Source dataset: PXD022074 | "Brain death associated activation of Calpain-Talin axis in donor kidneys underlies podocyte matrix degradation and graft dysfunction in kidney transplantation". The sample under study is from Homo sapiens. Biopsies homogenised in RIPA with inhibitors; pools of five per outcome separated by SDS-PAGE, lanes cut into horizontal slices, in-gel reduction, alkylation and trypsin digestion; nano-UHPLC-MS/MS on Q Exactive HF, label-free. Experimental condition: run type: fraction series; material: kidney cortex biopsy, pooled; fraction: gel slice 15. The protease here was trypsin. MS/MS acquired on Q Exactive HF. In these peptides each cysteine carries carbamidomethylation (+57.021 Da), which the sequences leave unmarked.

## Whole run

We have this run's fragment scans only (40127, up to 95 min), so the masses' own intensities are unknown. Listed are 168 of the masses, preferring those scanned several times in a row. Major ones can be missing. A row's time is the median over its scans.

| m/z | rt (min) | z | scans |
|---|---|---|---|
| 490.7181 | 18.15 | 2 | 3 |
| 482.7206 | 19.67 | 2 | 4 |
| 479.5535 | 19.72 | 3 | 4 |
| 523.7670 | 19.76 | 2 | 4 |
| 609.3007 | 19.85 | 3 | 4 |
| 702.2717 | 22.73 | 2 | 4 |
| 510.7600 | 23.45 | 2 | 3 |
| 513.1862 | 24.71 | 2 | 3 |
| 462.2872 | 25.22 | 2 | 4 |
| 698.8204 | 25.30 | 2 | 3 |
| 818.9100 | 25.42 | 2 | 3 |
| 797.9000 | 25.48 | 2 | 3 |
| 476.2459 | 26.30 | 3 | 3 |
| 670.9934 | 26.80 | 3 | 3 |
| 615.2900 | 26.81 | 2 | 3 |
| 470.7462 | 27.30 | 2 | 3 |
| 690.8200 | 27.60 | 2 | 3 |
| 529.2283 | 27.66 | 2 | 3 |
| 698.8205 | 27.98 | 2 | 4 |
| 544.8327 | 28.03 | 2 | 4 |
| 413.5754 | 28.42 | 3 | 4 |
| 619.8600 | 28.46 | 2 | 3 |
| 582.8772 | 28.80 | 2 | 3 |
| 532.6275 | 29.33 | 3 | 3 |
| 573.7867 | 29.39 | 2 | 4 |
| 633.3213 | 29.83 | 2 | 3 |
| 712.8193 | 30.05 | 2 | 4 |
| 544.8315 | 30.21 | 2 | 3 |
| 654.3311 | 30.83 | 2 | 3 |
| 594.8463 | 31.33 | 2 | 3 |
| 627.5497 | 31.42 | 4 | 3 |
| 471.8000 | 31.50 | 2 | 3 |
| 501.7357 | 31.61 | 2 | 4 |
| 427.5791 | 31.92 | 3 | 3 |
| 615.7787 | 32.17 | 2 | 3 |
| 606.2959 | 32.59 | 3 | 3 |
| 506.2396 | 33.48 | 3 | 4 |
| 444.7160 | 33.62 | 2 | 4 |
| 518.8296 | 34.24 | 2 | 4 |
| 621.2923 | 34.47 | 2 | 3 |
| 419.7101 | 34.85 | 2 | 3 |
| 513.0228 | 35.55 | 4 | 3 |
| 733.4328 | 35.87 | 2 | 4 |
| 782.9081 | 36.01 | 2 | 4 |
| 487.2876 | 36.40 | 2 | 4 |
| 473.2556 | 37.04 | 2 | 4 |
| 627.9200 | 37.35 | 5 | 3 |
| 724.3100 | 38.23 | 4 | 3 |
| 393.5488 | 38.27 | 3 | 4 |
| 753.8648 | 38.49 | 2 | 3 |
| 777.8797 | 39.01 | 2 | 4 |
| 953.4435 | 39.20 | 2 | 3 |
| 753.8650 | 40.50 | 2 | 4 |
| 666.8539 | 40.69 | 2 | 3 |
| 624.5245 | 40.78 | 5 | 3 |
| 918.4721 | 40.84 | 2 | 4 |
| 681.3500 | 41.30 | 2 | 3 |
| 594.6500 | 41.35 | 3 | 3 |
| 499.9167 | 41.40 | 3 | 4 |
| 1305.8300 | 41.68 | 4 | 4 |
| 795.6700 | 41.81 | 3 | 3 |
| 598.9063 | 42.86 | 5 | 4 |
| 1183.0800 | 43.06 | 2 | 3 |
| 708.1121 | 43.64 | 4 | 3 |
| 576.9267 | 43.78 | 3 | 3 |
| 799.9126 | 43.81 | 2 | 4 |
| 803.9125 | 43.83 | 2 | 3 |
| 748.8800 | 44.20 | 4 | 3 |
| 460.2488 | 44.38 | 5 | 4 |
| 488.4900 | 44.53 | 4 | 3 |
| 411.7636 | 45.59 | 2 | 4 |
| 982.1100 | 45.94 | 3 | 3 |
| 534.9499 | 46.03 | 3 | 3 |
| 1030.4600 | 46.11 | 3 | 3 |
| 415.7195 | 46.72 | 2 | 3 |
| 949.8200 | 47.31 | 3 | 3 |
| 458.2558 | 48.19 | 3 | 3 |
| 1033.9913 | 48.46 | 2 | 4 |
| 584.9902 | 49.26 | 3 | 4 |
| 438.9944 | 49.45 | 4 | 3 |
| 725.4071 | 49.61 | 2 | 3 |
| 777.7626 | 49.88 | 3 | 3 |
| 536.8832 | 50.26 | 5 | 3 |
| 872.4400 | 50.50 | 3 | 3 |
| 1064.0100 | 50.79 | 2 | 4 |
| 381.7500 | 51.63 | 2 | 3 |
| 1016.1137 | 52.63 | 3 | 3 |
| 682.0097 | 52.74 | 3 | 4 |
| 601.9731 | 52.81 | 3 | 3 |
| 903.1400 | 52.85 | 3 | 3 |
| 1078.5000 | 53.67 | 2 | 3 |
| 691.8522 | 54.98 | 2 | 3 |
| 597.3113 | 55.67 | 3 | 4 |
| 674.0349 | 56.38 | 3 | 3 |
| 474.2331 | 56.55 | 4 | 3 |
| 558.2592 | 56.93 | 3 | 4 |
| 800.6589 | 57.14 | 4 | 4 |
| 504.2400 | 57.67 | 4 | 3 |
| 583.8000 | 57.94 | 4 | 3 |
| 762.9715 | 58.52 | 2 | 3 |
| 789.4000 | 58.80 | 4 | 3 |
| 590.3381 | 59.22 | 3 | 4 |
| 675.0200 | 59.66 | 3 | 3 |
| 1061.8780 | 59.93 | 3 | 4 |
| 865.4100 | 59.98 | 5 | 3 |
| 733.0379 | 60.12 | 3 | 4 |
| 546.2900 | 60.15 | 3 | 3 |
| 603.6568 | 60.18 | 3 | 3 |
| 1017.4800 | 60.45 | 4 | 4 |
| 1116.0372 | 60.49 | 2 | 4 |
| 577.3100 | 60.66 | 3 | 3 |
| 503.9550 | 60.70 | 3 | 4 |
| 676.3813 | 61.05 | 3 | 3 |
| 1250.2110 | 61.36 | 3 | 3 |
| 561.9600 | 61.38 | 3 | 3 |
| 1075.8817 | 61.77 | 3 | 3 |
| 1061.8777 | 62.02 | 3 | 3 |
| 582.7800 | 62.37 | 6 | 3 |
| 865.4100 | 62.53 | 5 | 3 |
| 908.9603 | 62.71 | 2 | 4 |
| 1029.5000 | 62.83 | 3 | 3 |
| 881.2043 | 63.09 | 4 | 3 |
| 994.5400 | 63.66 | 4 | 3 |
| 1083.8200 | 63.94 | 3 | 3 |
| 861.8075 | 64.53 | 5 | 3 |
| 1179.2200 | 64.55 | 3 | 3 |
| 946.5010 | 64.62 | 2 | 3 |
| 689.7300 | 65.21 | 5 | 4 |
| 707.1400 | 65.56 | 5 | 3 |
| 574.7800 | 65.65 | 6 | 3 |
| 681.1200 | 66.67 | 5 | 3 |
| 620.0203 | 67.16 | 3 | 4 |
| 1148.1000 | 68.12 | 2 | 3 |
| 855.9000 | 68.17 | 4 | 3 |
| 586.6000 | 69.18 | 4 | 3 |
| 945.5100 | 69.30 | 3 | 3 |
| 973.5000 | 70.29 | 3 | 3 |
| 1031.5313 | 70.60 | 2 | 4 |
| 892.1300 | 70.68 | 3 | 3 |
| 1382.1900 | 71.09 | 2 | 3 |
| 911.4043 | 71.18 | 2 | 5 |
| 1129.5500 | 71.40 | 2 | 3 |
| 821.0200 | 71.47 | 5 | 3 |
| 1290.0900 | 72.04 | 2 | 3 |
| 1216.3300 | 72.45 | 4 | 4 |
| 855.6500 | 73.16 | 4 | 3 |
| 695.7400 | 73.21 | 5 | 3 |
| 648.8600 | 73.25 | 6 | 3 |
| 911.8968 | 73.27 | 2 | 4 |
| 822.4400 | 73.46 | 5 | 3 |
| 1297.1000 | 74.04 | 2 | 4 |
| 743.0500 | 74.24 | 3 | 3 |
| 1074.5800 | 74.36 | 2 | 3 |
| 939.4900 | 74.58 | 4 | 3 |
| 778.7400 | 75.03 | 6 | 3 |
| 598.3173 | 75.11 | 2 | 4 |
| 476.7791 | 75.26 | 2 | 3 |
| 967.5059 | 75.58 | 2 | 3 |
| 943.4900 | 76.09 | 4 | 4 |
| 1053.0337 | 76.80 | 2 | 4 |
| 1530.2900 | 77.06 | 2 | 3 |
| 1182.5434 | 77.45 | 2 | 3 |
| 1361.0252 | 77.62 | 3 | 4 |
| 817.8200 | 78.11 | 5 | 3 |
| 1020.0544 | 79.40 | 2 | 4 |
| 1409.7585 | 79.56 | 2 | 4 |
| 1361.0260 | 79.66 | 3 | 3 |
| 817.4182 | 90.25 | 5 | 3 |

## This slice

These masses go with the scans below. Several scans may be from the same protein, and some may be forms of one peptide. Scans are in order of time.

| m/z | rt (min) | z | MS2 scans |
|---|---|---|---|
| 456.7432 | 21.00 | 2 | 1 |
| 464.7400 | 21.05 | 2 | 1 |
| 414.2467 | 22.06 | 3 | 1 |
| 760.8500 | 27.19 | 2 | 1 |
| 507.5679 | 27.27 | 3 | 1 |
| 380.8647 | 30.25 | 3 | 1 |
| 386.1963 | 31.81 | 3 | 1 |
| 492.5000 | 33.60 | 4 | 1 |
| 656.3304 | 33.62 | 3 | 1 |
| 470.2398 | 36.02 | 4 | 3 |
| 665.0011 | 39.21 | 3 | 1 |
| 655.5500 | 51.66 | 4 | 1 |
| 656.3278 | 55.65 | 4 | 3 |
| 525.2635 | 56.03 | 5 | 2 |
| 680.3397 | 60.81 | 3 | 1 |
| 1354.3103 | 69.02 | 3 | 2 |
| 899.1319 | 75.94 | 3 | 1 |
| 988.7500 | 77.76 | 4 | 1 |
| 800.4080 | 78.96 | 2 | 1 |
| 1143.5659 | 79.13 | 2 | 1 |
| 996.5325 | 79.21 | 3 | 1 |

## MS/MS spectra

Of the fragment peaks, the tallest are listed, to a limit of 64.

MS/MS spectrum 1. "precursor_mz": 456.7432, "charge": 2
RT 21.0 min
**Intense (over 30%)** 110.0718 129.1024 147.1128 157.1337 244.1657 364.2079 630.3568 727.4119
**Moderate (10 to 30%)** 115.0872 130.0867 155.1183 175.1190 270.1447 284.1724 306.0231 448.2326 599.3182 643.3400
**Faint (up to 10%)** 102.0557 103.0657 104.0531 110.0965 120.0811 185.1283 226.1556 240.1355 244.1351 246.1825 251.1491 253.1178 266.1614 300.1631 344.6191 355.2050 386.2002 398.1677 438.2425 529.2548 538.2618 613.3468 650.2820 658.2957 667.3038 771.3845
Assignment: (+26)-KDPGNEVK - 90%
Assignments: y1 at 147.1128; y2 at 246.1825; y6 at 643.3400; b1 at 155.1183; b2 at 270.1447; b5 at 538.2618; b6 at 667.3038; y1-H2O at 129.1024; y1-NH3 at 130.0867; b2-NH3 at 253.1178; b6-NH3 at 650.2820; precursor-NH3^2 at 448.2326; internal PGNE at 398.1677; immonium E at 102.0557

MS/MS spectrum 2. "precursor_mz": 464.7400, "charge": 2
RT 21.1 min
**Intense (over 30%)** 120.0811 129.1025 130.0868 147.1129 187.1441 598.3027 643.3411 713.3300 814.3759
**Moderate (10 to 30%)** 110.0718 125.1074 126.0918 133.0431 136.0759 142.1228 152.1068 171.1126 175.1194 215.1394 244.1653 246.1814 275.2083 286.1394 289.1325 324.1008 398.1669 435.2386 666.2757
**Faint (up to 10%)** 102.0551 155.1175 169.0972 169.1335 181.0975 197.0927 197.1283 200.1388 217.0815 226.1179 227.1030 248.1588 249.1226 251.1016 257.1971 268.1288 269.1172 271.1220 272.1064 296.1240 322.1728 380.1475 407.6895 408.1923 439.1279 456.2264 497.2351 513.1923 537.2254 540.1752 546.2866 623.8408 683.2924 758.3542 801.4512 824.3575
Compared with scan 1, this peptide measures about 15.99 Da heavier. Shared peaks include that scan's y1, y2 and y6. Moved by the same mass: scan 1's b1 to 171.1126, b2 to 286.1394, b6 to 683.2924.
Assignment: (ac)-KDPGNEVK - 85%; or anything else - 15%
Assignments: y1 at 147.1129; y2 at 246.1814; y5 at 546.2866; y6 at 643.3411; y6^2 at 322.1728; b1 at 171.1126; b2 at 286.1394; b6 at 683.2924; y1-H2O at 129.1025; y1-NH3 at 130.0868; b2-H2O at 268.1288; b2-NH3 at 269.1172; b5-NH3 at 537.2254; b6-NH3 at 666.2757; precursor-NH3^2 at 456.2264; internal PGNE at 398.1669; internal PGNEV at 497.2351; immonium E at 102.0551
Likely interfering peptide: LTDYCKK [z=2] - b2 at 215.1394; y2 at 275.2083; y3 at 435.2386; y4 at 598.3027; y5 at 713.3300; y6 at 814.3759

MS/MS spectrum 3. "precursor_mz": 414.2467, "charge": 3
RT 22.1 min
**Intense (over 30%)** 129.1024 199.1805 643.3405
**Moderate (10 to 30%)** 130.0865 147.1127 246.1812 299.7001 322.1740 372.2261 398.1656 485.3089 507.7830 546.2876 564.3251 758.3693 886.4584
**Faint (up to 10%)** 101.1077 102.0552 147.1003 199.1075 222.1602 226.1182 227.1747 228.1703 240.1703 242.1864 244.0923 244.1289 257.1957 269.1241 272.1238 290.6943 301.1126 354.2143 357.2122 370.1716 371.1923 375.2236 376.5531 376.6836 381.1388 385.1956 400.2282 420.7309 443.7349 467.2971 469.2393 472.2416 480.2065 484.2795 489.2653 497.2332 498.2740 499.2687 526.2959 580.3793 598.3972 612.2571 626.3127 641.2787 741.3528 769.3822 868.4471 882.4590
Compared with scan 2, this peptide measures about 312.25 Da heavier. The peaks in common include that scan's y1, y2, y5, y6 and y6^2. Shifted by that mass: scan 2's b2 to 598.3972 (b5 here).
Assignment: LLKKDPGNEVK - 99%
Assignments: y1 at 147.1127; y2 at 246.1812; y3 at 375.2236; y4 at 489.2653; y5 at 546.2876; y6 at 643.3405; y6^2 at 322.1740; y7 at 758.3693; y8 at 886.4584; y8^2 at 443.7349; y9^2 at 507.7830; y10^2 at 564.3251; y10^3 at 376.5531; b2 at 227.1747; b4^2 at 242.1864; b5 at 598.3972; b5^2 at 299.7001; b9^2 at 498.2740; y1-H2O at 129.1024; y1-NH3 at 130.0865; y2-H2O at 228.1703; y3-H2O at 357.2122; y4-NH3 at 472.2416; y6-NH3 at 626.3127; y8-H2O at 868.4471; y9-NH3^2 at 499.2687; b5-H2O at 580.3793; b5-H2O^2 at 290.6943; a2 at 199.1805; internal NE at 244.0923; internal KD at 244.1289; internal KK at 257.1957; internal PGN at 269.1241; internal GNE at 301.1126; internal KKD at 372.2261; internal PGNE at 398.1656; internal LKKD at 485.3089; internal PGNEV at 497.2332; immonium K at 101.1077; immonium E at 102.0552

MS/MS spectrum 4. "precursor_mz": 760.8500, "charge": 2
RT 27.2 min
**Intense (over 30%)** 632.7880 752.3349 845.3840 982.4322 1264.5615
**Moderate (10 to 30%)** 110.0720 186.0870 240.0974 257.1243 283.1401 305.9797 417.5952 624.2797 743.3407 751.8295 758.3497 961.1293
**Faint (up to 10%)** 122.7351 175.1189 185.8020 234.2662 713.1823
Assignment: QGAPGQHSGFEYSR - 90%
Assignments: y1 at 175.1189; y6 at 758.3497; y7 at 845.3840; y8 at 982.4322; y11 at 1264.5615; y11^2 at 632.7880; b2 at 186.0870; b3 at 257.1243; y11-NH3^2 at 624.2797; b3-NH3 at 240.0974; precursor-H2O^2 at 751.8295; precursor-NH3^2 at 752.3349; internal PGQ at 283.1401; immonium H at 110.0720

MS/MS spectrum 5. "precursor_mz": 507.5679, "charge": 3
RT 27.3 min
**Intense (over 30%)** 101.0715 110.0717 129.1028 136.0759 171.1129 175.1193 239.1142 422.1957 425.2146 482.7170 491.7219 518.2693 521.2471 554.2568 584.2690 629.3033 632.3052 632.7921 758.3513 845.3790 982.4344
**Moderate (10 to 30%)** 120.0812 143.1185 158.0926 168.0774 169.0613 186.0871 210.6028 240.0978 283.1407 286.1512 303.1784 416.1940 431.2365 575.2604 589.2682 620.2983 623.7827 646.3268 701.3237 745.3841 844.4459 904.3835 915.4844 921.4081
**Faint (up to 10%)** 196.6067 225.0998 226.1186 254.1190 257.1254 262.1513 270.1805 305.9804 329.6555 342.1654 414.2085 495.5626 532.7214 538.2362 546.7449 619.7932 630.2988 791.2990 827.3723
The same neutral mass as scan 4, at another charge and at about the same time. Shared peaks include that scan's b2, b3, y1, y6, y7, y8 and y11^2.
Assignment: QGAPGQHSGFEYSR - 99%
Assignments: y1 at 175.1193; y2 at 262.1513; y3 at 425.2146; y4 at 554.2568; y5 at 701.3237; y6 at 758.3513; y7 at 845.3790; y8 at 982.4344; y8^2 at 491.7219; y10^2 at 584.2690; y11^2 at 632.7921; y11^3 at 422.1957; b2 at 186.0871; b3 at 257.1254; y5-H2O^2 at 342.1654; y7-H2O at 827.3723; y8-H2O^2 at 482.7170; y9-H2O^2 at 546.7449; y10-H2O^2 at 575.2604; y11-H2O^2 at 623.7827; b2-H2O at 168.0774; b2-NH3 at 169.0613; b3-H2O at 239.1142; b3-NH3 at 240.0978; b6-H2O at 521.2471; b7-H2O^2 at 329.6555; a1 at 101.0715; a2 at 158.0926; internal HS at 225.0998; internal GAP at 226.1186; internal PGQ at 283.1407; immonium H at 110.0717; immonium F at 120.0812; immonium Y at 136.0759

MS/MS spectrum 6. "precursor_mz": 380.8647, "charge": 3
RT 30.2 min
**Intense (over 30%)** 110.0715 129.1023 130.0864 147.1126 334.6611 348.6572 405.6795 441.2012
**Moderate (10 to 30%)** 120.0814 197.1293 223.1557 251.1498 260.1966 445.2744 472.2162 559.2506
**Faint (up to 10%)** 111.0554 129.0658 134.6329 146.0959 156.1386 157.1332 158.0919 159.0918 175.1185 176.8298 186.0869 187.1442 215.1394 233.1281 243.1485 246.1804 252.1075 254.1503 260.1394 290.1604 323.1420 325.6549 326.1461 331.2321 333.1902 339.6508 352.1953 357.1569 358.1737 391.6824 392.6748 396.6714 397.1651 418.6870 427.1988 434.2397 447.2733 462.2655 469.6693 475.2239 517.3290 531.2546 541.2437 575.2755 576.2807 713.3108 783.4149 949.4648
Assignment: (+26)-PFSNSHNALK - 90%
Assignments: y1 at 147.1126; y2 at 260.1966; y3 at 331.2321; y4 at 445.2744; y7 at 783.4149; b3 at 358.1737; b4 at 472.2162; b5 at 559.2506; b6^2 at 348.6572; b7^2 at 405.6795; b8^2 at 441.2012; y1-H2O at 129.1023; y1-NH3 at 130.0864; b5-H2O at 541.2437; b6-H2O^2 at 339.6508; b7-H2O^2 at 396.6714; b7-NH3^2 at 397.1651; a2 at 243.1485; a5 at 531.2546; internal NA-CO at 158.0919; internal NA at 186.0869; internal HN at 252.1075; immonium H at 110.0715; immonium F at 120.0814

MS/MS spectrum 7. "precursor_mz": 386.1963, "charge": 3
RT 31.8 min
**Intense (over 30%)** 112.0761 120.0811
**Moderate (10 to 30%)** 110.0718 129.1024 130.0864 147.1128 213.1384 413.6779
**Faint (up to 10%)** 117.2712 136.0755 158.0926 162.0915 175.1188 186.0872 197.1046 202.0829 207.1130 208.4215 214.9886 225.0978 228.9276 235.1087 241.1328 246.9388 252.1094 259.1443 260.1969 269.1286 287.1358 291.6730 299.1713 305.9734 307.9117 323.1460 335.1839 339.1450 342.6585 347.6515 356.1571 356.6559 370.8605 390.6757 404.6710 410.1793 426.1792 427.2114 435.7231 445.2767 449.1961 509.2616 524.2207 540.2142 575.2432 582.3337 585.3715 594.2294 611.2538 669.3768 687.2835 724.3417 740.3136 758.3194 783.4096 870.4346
Against scan 6, this peptide measures about 15.99 Da heavier. Shared peaks include that scan's y1, y2, y4 and y7. Moved by the same mass, divided by the ion's charge: that scan's b5 to 575.2432, b6^2 to 356.6559, b7^2 to 413.6779, b8^2 to 449.1961.
Assignment: (ac)-PFSNSHNALK - 99%
Assignments: y1 at 147.1128; y2 at 260.1969; y4 at 445.2767; y5 at 582.3337; y5^2 at 291.6730; y6 at 669.3768; y6^2 at 335.1839; y7 at 783.4096; y8 at 870.4346; y8^2 at 435.7231; y9^2 at 509.2616; b2 at 287.1358; b5 at 575.2432; b6^2 at 356.6559; b7^2 at 413.6779; b8^2 at 449.1961; y1-H2O at 129.1024; y1-NH3 at 130.0864; y8-NH3^2 at 427.2114; b2-H2O at 269.1286; b3-H2O at 356.1571; b6-H2O^2 at 347.6515; b7-H2O^2 at 404.6710; a1 at 112.0761; a2 at 259.1443; internal NA-CO at 158.0926; internal NA at 186.0872; internal SH-CO at 197.1046; internal SN at 202.0829; internal FS-CO at 207.1130; internal SH at 225.0978; internal FS at 235.1087; internal HN at 252.1094; internal NAL at 299.1713; internal HNA at 323.1460; internal SHNA at 410.1793; immonium H at 110.0718; immonium F at 120.0811

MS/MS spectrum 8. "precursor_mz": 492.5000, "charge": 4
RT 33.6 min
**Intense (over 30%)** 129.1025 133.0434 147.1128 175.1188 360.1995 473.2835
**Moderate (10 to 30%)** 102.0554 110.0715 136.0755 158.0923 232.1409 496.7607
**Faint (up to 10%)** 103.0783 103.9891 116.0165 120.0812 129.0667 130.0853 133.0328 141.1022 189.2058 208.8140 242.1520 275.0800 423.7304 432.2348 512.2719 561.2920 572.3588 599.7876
Assignment: EKLHAVNAEECNVLQGR - 99%
Assignments: y1 at 175.1188; y2 at 232.1409; y3 at 360.1995; y4 at 473.2835; y5 at 572.3588; b8^2 at 432.2348; b9^2 at 496.7607; b10^2 at 561.2920; y1-NH3 at 158.0923; b8-NH3^2 at 423.7304; a1 at 102.0554; internal LQ at 242.1520; internal CN at 275.0800; immonium H at 110.0715; immonium C(cam) at 133.0434

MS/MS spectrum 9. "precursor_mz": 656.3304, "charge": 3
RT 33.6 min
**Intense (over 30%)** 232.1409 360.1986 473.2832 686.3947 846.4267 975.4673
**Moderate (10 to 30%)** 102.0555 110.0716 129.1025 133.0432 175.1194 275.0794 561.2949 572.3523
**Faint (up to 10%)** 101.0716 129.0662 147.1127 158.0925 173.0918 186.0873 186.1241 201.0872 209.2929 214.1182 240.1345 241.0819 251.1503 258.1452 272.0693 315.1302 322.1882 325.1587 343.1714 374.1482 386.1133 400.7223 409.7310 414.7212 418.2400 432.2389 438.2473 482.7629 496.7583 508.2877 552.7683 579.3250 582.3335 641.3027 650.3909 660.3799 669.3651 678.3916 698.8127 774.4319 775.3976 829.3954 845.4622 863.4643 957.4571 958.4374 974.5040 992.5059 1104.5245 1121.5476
Same neutral mass as scan 8, in a different charge state and at about the same time. Shared peaks include that scan's b8^2, b9^2, y1, y2, y3, y4 and y5.
Assignment: EKLHAVNAEECNVLQGR - 99%
Assignments: y1 at 175.1194; y2 at 232.1409; y3 at 360.1986; y4 at 473.2832; y5 at 572.3523; y6 at 686.3947; y7 at 846.4267; y8 at 975.4673; y9 at 1104.5245; b2 at 258.1452; b4 at 508.2877; b5 at 579.3250; b6 at 678.3916; b8 at 863.4643; b8^2 at 432.2389; b9 at 992.5059; b9^2 at 496.7583; b10 at 1121.5476; b11^2 at 641.3027; y1-NH3 at 158.0925; y3-NH3 at 343.1714; y6-NH3 at 669.3651; y7-NH3 at 829.3954; y8-H2O at 957.4571; y8-NH3 at 958.4374; b2-H2O at 240.1345; b6-H2O at 660.3799; b7-H2O at 774.4319; b8-H2O at 845.4622; b9-H2O at 974.5040; a1 at 102.0555; internal AE-CO at 173.0918; internal NA at 186.0873; internal VN-CO at 186.1241; internal AE at 201.0872; internal VN at 214.1182; internal LH at 251.1503; internal CN at 275.0794; internal NAE at 315.1302; internal LHA at 322.1882; internal CNV at 374.1482; immonium Q at 101.0716; immonium H at 110.0716; immonium C(cam) at 133.0432

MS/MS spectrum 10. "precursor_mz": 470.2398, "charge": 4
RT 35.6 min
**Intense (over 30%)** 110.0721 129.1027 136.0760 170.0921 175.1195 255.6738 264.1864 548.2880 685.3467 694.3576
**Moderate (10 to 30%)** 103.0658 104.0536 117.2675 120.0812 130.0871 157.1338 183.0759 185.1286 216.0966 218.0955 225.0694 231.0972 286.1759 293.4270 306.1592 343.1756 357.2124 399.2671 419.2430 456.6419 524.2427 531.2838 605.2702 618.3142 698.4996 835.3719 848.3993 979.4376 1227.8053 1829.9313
Assignment: KKNAINTEMYHEIMR - 99%
Assignments: y1 at 175.1195; y2 at 306.1592; y3 at 419.2430; y4 at 548.2880; y5 at 685.3467; y5^2 at 343.1756; y6 at 848.3993; y7 at 979.4376; y9^2 at 605.2702; b2^2 at 129.1027; internal AI-CO at 157.1338; internal AI at 185.1286; internal NT at 216.0966; internal TE at 231.0972; immonium M at 104.0536; immonium H at 110.0721; immonium Y at 136.0760

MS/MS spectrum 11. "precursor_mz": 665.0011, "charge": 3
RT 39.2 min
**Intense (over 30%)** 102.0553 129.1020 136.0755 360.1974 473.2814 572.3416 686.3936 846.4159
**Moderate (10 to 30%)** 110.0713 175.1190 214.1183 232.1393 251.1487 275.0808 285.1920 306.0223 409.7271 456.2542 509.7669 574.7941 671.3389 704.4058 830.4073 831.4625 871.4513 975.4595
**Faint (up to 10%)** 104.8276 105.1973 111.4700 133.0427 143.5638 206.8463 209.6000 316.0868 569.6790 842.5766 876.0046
Against scan 8, this peptide measures about 26.01 Da heavier. Recurring here: that scan's y1, y2, y3 and y4. Shifted by that mass, divided by the ion's charge: that scan's b9^2 to 509.7669.
Assignment: (+26)-EKLHAVNAEECNVLQGR - 75%; or anything else - 25%
Assignments: y1 at 175.1190; y2 at 232.1393; y3 at 360.1974; y4 at 473.2814; y6 at 686.3936; y7 at 846.4159; y8 at 975.4595; b6 at 704.4058; b7^2 at 409.7271; b9^2 at 509.7669; y4-NH3 at 456.2542; internal VN at 214.1183; internal LH at 251.1487; internal CN at 275.0808; immonium E at 102.0553; immonium H at 110.0713; immonium C(cam) at 133.0427

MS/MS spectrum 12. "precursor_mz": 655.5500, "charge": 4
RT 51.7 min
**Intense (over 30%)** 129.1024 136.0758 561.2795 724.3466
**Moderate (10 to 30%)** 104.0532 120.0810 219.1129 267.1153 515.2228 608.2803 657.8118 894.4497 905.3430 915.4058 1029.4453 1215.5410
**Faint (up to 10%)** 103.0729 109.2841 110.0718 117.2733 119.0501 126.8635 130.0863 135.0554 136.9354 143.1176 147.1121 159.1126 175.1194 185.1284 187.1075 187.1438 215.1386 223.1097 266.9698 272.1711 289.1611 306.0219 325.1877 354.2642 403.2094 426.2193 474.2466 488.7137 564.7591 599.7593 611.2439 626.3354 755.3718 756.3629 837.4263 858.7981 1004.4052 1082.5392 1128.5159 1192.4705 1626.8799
Assignment: YMN(deam)GHSDVVMGLVSVNCESLHNR - 90%
Assignments: y1 at 175.1194; y2 at 289.1611; y3 at 426.2193; y5 at 626.3354; y6 at 755.3718; y7 at 915.4058; y8 at 1029.4453; y8^2 at 515.2228; y9 at 1128.5159; y9^2 at 564.7591; y10 at 1215.5410; y10^2 at 608.2803; y11^2 at 657.8118; b8 at 905.3430; b9 at 1004.4052; b11 at 1192.4705; y10-NH3^2 at 599.7593; a2 at 267.1153; internal VS-CO at 159.1126; internal VS at 187.1075; immonium M at 104.0532; immonium H at 110.0718; immonium Y at 136.0758

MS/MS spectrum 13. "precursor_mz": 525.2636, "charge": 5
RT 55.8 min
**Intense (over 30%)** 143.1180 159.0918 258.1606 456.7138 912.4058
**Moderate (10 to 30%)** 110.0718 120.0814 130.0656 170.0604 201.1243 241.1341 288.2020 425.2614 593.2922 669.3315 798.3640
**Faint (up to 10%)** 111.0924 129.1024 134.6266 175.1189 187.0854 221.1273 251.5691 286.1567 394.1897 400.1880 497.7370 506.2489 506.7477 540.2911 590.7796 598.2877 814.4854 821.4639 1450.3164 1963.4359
Assignment: GIWHNDNKTFLVWVNEEDHLR - 90%
Assignments: y1 at 175.1189; y2 at 288.2020; y3 at 425.2614; y4 at 540.2911; y5 at 669.3315; y6 at 798.3640; y7 at 912.4058; y7^2 at 456.7138; y8^2 at 506.2489; y8-NH3^2 at 497.7370; y9-NH3^2 at 590.7796; b10-H2O^2 at 598.2877; a2 at 143.1180; internal VW-CO at 258.1606; internal VW at 286.1567; immonium H at 110.0718; immonium F at 120.0814; immonium W at 159.0918; y8^2 13C at 506.7477

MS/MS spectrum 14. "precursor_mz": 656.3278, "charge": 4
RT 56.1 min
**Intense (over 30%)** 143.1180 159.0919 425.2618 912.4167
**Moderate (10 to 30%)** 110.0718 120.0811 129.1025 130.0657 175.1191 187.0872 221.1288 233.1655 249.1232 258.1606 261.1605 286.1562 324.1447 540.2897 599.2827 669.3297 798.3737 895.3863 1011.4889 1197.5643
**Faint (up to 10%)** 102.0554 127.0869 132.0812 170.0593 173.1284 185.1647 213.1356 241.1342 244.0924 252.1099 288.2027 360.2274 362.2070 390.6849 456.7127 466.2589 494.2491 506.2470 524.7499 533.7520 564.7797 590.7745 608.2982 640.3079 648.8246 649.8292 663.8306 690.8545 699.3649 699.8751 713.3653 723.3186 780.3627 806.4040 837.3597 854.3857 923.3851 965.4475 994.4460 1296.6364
The same neutral mass as scan 13, at another charge and at about the same time. Shared peaks include scan 13's y2, y3, y4, y5, y6, y7, y7^2 and y8^2.
Assignment: GIWHNDNKTFLVWVNEEDHLR - 99%
Assignments: y1 at 175.1191; y2 at 288.2027; y3 at 425.2618; y3^2 at 213.1356; y4 at 540.2897; y5 at 669.3297; y6 at 798.3737; y7 at 912.4167; y7^2 at 456.7127; y8 at 1011.4889; y8^2 at 506.2470; y9 at 1197.5643; y9^2 at 599.2827; y10 at 1296.6364; y10^2 at 648.8246; b4 at 494.2491; b5 at 608.2982; b6 at 723.3186; b7 at 837.3597; b8 at 965.4475; b9^2 at 533.7520; b11^2 at 663.8306; b12^2 at 713.3653; b13^2 at 806.4040; y6-H2O at 780.3627; y6-H2O^2 at 390.6849; y7-NH3 at 895.3863; y8-NH3 at 994.4460; y9-NH3^2 at 590.7745; y10-NH3^2 at 640.3079; b9-H2O^2 at 524.7499; a2 at 143.1180; a4 at 466.2589; internal TF-CO at 221.1288; internal FL-CO at 233.1655; internal NE at 244.0924; internal TF at 249.1232; internal HN at 252.1099; internal VW-CO at 258.1606; internal FL at 261.1605; internal VW at 286.1562; internal WH at 324.1447; internal FLV at 360.2274; internal TFL at 362.2070; immonium E at 102.0554; immonium H at 110.0718; immonium F at 120.0811; immonium W at 159.0919

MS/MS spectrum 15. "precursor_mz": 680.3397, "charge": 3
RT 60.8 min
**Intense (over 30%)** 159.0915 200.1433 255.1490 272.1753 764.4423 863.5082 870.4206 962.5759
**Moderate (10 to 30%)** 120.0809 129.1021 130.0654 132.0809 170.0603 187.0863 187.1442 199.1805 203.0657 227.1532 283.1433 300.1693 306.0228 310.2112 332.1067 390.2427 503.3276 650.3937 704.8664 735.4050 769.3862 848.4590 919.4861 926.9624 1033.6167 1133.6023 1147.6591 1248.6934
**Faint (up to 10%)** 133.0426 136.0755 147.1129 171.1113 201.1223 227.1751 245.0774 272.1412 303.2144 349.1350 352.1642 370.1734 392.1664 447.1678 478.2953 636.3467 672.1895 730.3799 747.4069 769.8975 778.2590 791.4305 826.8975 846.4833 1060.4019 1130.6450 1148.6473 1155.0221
Assignment: WLSDECTNAVVNFLSRK - 99%
Assignments: y1 at 147.1129; y2 at 303.2144; y3 at 390.2427; y4 at 503.3276; y5 at 650.3937; y6 at 764.4423; y7 at 863.5082; y8 at 962.5759; y9 at 1033.6167; y10 at 1147.6591; y11 at 1248.6934; y12^2 at 704.8664; y13^2 at 769.3862; y14^2 at 826.8975; y15^2 at 870.4206; y16^2 at 926.9624; b2 at 300.1693; y1-H2O at 129.1021; y6-NH3 at 747.4069; y7-NH3 at 846.4833; y10-NH3 at 1130.6450; b9-NH3 at 1060.4019; a2 at 272.1753; internal AV at 171.1113; internal LS at 201.1223; internal SD at 203.0657; internal DE at 245.0774; internal SDE at 332.1067; internal CTNA at 447.1678; immonium F at 120.0809; immonium C(cam) at 133.0426; immonium W at 159.0915

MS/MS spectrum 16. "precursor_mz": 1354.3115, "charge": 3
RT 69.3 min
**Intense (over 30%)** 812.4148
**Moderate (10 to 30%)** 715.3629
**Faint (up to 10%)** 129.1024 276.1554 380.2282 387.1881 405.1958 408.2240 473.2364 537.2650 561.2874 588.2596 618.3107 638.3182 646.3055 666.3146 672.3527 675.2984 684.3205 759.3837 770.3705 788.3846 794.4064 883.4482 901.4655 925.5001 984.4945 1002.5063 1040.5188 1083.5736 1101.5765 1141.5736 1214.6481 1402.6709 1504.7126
Assignment: AASKDDSIITVLTGNGDYYSSGNDLTNFTDIPPGGVEEK - 90%
Assignments: y2 at 276.1554; y3 at 405.1958; y5 at 561.2874; y6 at 618.3107; y7 at 715.3629; y8 at 812.4148; y9 at 925.5001; y10 at 1040.5188; y11 at 1141.5736; y13 at 1402.6709; b5 at 473.2364; b6 at 588.2596; b7 at 675.2984; b8 at 788.3846; b9 at 901.4655; b10 at 1002.5063; b11 at 1101.5765; b12 at 1214.6481; y1-H2O at 129.1024; y3-H2O at 387.1881; y8-H2O at 794.4064; b8-H2O at 770.3705; b9-H2O at 883.4482; b10-H2O at 984.4945; b11-H2O at 1083.5736; internal PPGGV at 408.2240; internal PPGGVE at 537.2650

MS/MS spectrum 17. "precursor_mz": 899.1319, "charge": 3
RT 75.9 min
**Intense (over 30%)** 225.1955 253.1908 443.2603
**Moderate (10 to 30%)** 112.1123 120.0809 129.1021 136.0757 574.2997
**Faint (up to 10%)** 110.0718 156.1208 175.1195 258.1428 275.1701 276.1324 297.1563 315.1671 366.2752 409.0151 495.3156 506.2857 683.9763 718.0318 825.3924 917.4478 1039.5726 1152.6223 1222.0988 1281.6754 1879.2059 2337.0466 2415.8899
Assignment: (+26)-LLIEMEQRLEQGQAIDDLMPAQK - 40%; or anything else - 60%
Assignments: y2 at 275.1701; y4 at 443.2603; y5 at 574.2997; y8 at 917.4478; y21^2 at 1222.0988; b2 at 253.1908; b3 at 366.2752; b4 at 495.3156; b8 at 1039.5726; b10 at 1281.6754; y1-H2O at 129.1021; y2-NH3 at 258.1428; a1 at 112.1123; a2 at 225.1955; internal PAQ at 297.1563

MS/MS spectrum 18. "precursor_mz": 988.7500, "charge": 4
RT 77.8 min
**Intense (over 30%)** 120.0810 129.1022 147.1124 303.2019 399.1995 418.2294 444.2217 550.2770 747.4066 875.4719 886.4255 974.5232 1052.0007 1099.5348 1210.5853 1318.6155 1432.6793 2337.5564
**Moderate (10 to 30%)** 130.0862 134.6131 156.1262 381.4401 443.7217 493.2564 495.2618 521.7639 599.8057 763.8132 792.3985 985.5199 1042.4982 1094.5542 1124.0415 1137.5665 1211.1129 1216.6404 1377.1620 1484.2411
Assignment: RGTGGVDTAAVGGVFDVSNADRLGFSEVELVQMVVDGVK at M+1 - 75%; or RGTGGVDTAAVGGVFDVSN(deam)ADRLGFSEVELVQMVVDGVK - 5%; or anything else - 20%
A deamidated peptide is hard to tell from a heavier isotope of the unmodified one.
Assignments, taking the likeliest candidate: y1 at 147.1124; y3 at 303.2019; y4 at 418.2294; y7 at 747.4066; y8 at 875.4719; y9 at 974.5232; y11 at 1216.6404; y25^2 at 1377.1620; b10 at 886.4255; b10^2 at 443.7217; b11 at 985.5199; b11^2 at 493.2564; b12^2 at 521.7639; b13 at 1099.5348; b13^2 at 550.2770; b14^2 at 599.8057; b22^2 at 1052.0007; b25^2 at 1210.5853; b27^2 at 1318.6155; b29^2 at 1432.6793; y1-H2O at 129.1022; y1-NH3 at 130.0862; b9-H2O^2 at 399.1995; immonium F at 120.0810; b10^2 13C at 444.2217

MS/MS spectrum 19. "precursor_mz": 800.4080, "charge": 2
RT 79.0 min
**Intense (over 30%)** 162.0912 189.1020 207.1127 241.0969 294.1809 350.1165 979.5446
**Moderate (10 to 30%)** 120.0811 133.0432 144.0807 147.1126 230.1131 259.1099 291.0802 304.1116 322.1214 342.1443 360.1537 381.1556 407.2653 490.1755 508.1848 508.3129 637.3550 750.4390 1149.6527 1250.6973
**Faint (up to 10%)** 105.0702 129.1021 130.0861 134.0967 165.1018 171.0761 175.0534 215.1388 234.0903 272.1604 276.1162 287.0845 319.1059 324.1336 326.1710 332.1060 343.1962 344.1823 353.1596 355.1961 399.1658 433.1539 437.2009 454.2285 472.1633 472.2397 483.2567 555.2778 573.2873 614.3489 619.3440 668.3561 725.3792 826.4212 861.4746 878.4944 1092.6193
Assignment: (ac)-FCTGLTQIETLFK - 85%; or anything else - 15%
Assignments: y1 at 147.1126; y2 at 294.1809; y3 at 407.2653; y4 at 508.3129; y5 at 637.3550; y6 at 750.4390; y7 at 878.4944; y8 at 979.5446; y9 at 1092.6193; y10 at 1149.6527; y11 at 1250.6973; b2 at 350.1165; b4 at 508.1848; y1-H2O at 129.1021; y1-NH3 at 130.0861; y5-H2O at 619.3440; y7-NH3 at 861.4746; b2-H2O at 332.1060; b3-H2O at 433.1539; b4-H2O at 490.1755; a1 at 162.0912; a2 at 322.1214; internal LT at 215.1388; internal TQ at 230.1131; internal TGL at 272.1604; internal CTG at 319.1059; internal IET-H2O at 326.1710; internal LTQ at 343.1962; internal IET at 344.1823; internal TQIE at 472.2397; immonium F at 120.0811; immonium C(cam) at 133.0432

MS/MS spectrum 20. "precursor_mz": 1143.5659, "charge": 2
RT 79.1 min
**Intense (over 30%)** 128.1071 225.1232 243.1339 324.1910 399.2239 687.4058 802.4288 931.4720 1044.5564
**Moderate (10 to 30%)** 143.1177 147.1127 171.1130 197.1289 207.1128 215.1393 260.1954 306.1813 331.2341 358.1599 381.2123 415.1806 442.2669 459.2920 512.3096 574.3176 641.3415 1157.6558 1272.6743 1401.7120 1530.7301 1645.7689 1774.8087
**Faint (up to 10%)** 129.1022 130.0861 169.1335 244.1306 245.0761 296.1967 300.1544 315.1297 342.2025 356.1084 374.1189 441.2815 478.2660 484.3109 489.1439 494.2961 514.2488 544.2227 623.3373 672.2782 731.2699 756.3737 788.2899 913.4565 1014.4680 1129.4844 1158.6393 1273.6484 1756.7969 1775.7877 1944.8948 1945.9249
Assignment: (ac)-LSVGLEDEEDLLEDLDQALK - 70%; or anything else - 30%
Assignments: y1 at 147.1127; y2 at 260.1954; y3 at 331.2341; y4 at 459.2920; y5 at 574.3176; y6 at 687.4058; y7 at 802.4288; y8 at 931.4720; y9 at 1044.5564; y10 at 1157.6558; y11 at 1272.6743; y12 at 1401.7120; y13 at 1530.7301; y14 at 1645.7689; y15 at 1774.8087; y17 at 1944.8948; b2 at 243.1339; b3 at 342.2025; b4 at 399.2239; b5 at 512.3096; b6 at 641.3415; b7 at 756.3737; b9 at 1014.4680; b10 at 1129.4844; y1-H2O at 129.1022; y1-NH3 at 130.0861; y4-H2O at 441.2815; y4-NH3 at 442.2669; y8-H2O at 913.4565; y15-H2O at 1756.7969; b2-H2O at 225.1232; b3-H2O at 324.1910; b4-H2O at 381.2123; b5-H2O at 494.2961; b6-H2O at 623.3373; a1 at 128.1071; a2 at 215.1393; a5 at 484.3109; internal GL-CO at 143.1177; internal GL at 171.1130; internal SVG at 244.1306; internal ED at 245.0761; internal GLE at 300.1544; internal DQA at 315.1297; internal EDE-H2O at 356.1084; internal LED at 358.1599; internal EDE at 374.1189; internal GLED at 415.1806; internal DEED at 489.1439

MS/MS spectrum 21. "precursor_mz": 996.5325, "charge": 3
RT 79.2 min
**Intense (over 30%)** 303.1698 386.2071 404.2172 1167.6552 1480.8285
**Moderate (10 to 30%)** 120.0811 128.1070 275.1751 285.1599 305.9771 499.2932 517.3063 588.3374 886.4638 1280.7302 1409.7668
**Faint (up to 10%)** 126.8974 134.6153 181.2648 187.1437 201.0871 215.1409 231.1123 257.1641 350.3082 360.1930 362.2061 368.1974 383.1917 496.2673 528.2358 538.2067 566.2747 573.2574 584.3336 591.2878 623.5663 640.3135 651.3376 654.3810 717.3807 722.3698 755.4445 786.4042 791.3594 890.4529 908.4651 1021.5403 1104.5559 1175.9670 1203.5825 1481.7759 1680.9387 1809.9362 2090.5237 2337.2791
Assignment: (ac)-LFTLAESLGGFESLAELPAIMTHASVLK - 40%; or anything else - 60%
Assignments: y6 at 654.3810; y7 at 755.4445; y8 at 886.4638; y11 at 1167.6552; y11^2 at 584.3336; y12 at 1280.7302; y13 at 1409.7668; y14 at 1480.8285; y16 at 1680.9387; b2 at 303.1698; b3 at 404.2172; b4 at 517.3063; b5 at 588.3374; b6 at 717.3807; y4-NH3^2 at 215.1409; b2-H2O at 285.1599; b3-H2O at 386.2071; b4-H2O at 499.2932; b7-H2O at 786.4042; a1 at 128.1070; a2 at 275.1751; internal AE at 201.0871; internal FTL at 362.2061; immonium F at 120.0811

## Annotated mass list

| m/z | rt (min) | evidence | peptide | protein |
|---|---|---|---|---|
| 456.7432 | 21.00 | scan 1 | (+26)-KDPGNEVK | ECI2 |
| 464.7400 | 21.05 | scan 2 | (ac)-KDPGNEVK | ECI2 |
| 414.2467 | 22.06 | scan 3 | LLKKDPGNEVK | ECI2 |
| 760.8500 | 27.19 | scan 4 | QGAPGQHSGFEYSR | CTH |
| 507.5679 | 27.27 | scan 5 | QGAPGQHSGFEYSR | CTH |
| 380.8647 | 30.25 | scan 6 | (+26)-PFSNSHNALK | CKB |
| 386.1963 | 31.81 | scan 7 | (ac)-PFSNSHNALK | CKB |
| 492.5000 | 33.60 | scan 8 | EKLHAVNAEECNVLQGR | ECI2 |
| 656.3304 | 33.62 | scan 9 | EKLHAVNAEECNVLQGR | ECI2 |
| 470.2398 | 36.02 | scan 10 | KKNAINTEMYHEIMR | ECI2 |
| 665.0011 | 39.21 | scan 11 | (+26)-EKLHAVNAEECNVLQGR (uncertain) | ECI2, if the peptide is right |
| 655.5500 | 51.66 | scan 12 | YMN(deam)GHSDVVMGLVSVNCESLHNR | CTH |
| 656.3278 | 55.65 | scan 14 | GIWHNDNKTFLVWVNEEDHLR | CKB |
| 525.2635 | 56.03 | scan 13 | GIWHNDNKTFLVWVNEEDHLR | CKB |
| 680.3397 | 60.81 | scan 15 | WLSDECTNAVVNFLSRK | ECI2 |
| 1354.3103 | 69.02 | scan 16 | AASKDDSIITVLTGNGDYYSSGNDLTNFTDIPPGGVEEK | ECI2 |
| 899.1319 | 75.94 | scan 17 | (+26)-LLIEMEQRLEQGQAIDDLMPAQK (only a guess) | CKB, if the peptide is right |
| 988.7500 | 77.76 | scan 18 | RGTGGVDTAAVGGVFDVSNADRLGFSEVELVQMVVDGVK at M+1 (uncertain) | CKB |
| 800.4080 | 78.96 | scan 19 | (ac)-FCTGLTQIETLFK | CKB |
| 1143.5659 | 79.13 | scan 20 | (ac)-LSVGLEDEEDLLEDLDQALK (uncertain) | CTH, if the peptide is right |
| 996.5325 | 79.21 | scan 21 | (ac)-LFTLAESLGGFESLAELPAIMTHASVLK (only a guess) | CTH, if the peptide is right |

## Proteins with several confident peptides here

- Scans 1, 2, 3, 8, 9, 10, 15 and 16: 6 peptides of Enoyl-CoA delta isomerase 2 (ECI2, O75521). These scans cover residues 52-62, 160-174, 178-216 and 358-391 of its 394 residues. Scan 11 may belong here too.
- Scans 4, 5 and 12: 2 peptides of Cystathionine gamma-lyase (CTH, P32929). These scans cover residues 49-62 and 213-235 of its 405 residues. Scans 20 and 21 may belong here too.
- Scans 6, 7, 13, 14, 18 and 19: 4 peptides of Creatine kinase B-type (CKB, P12277). These scans cover residues 2-11, 216-236, 253-265 and 320-358 of its 381 residues. Scan 17 may belong here too.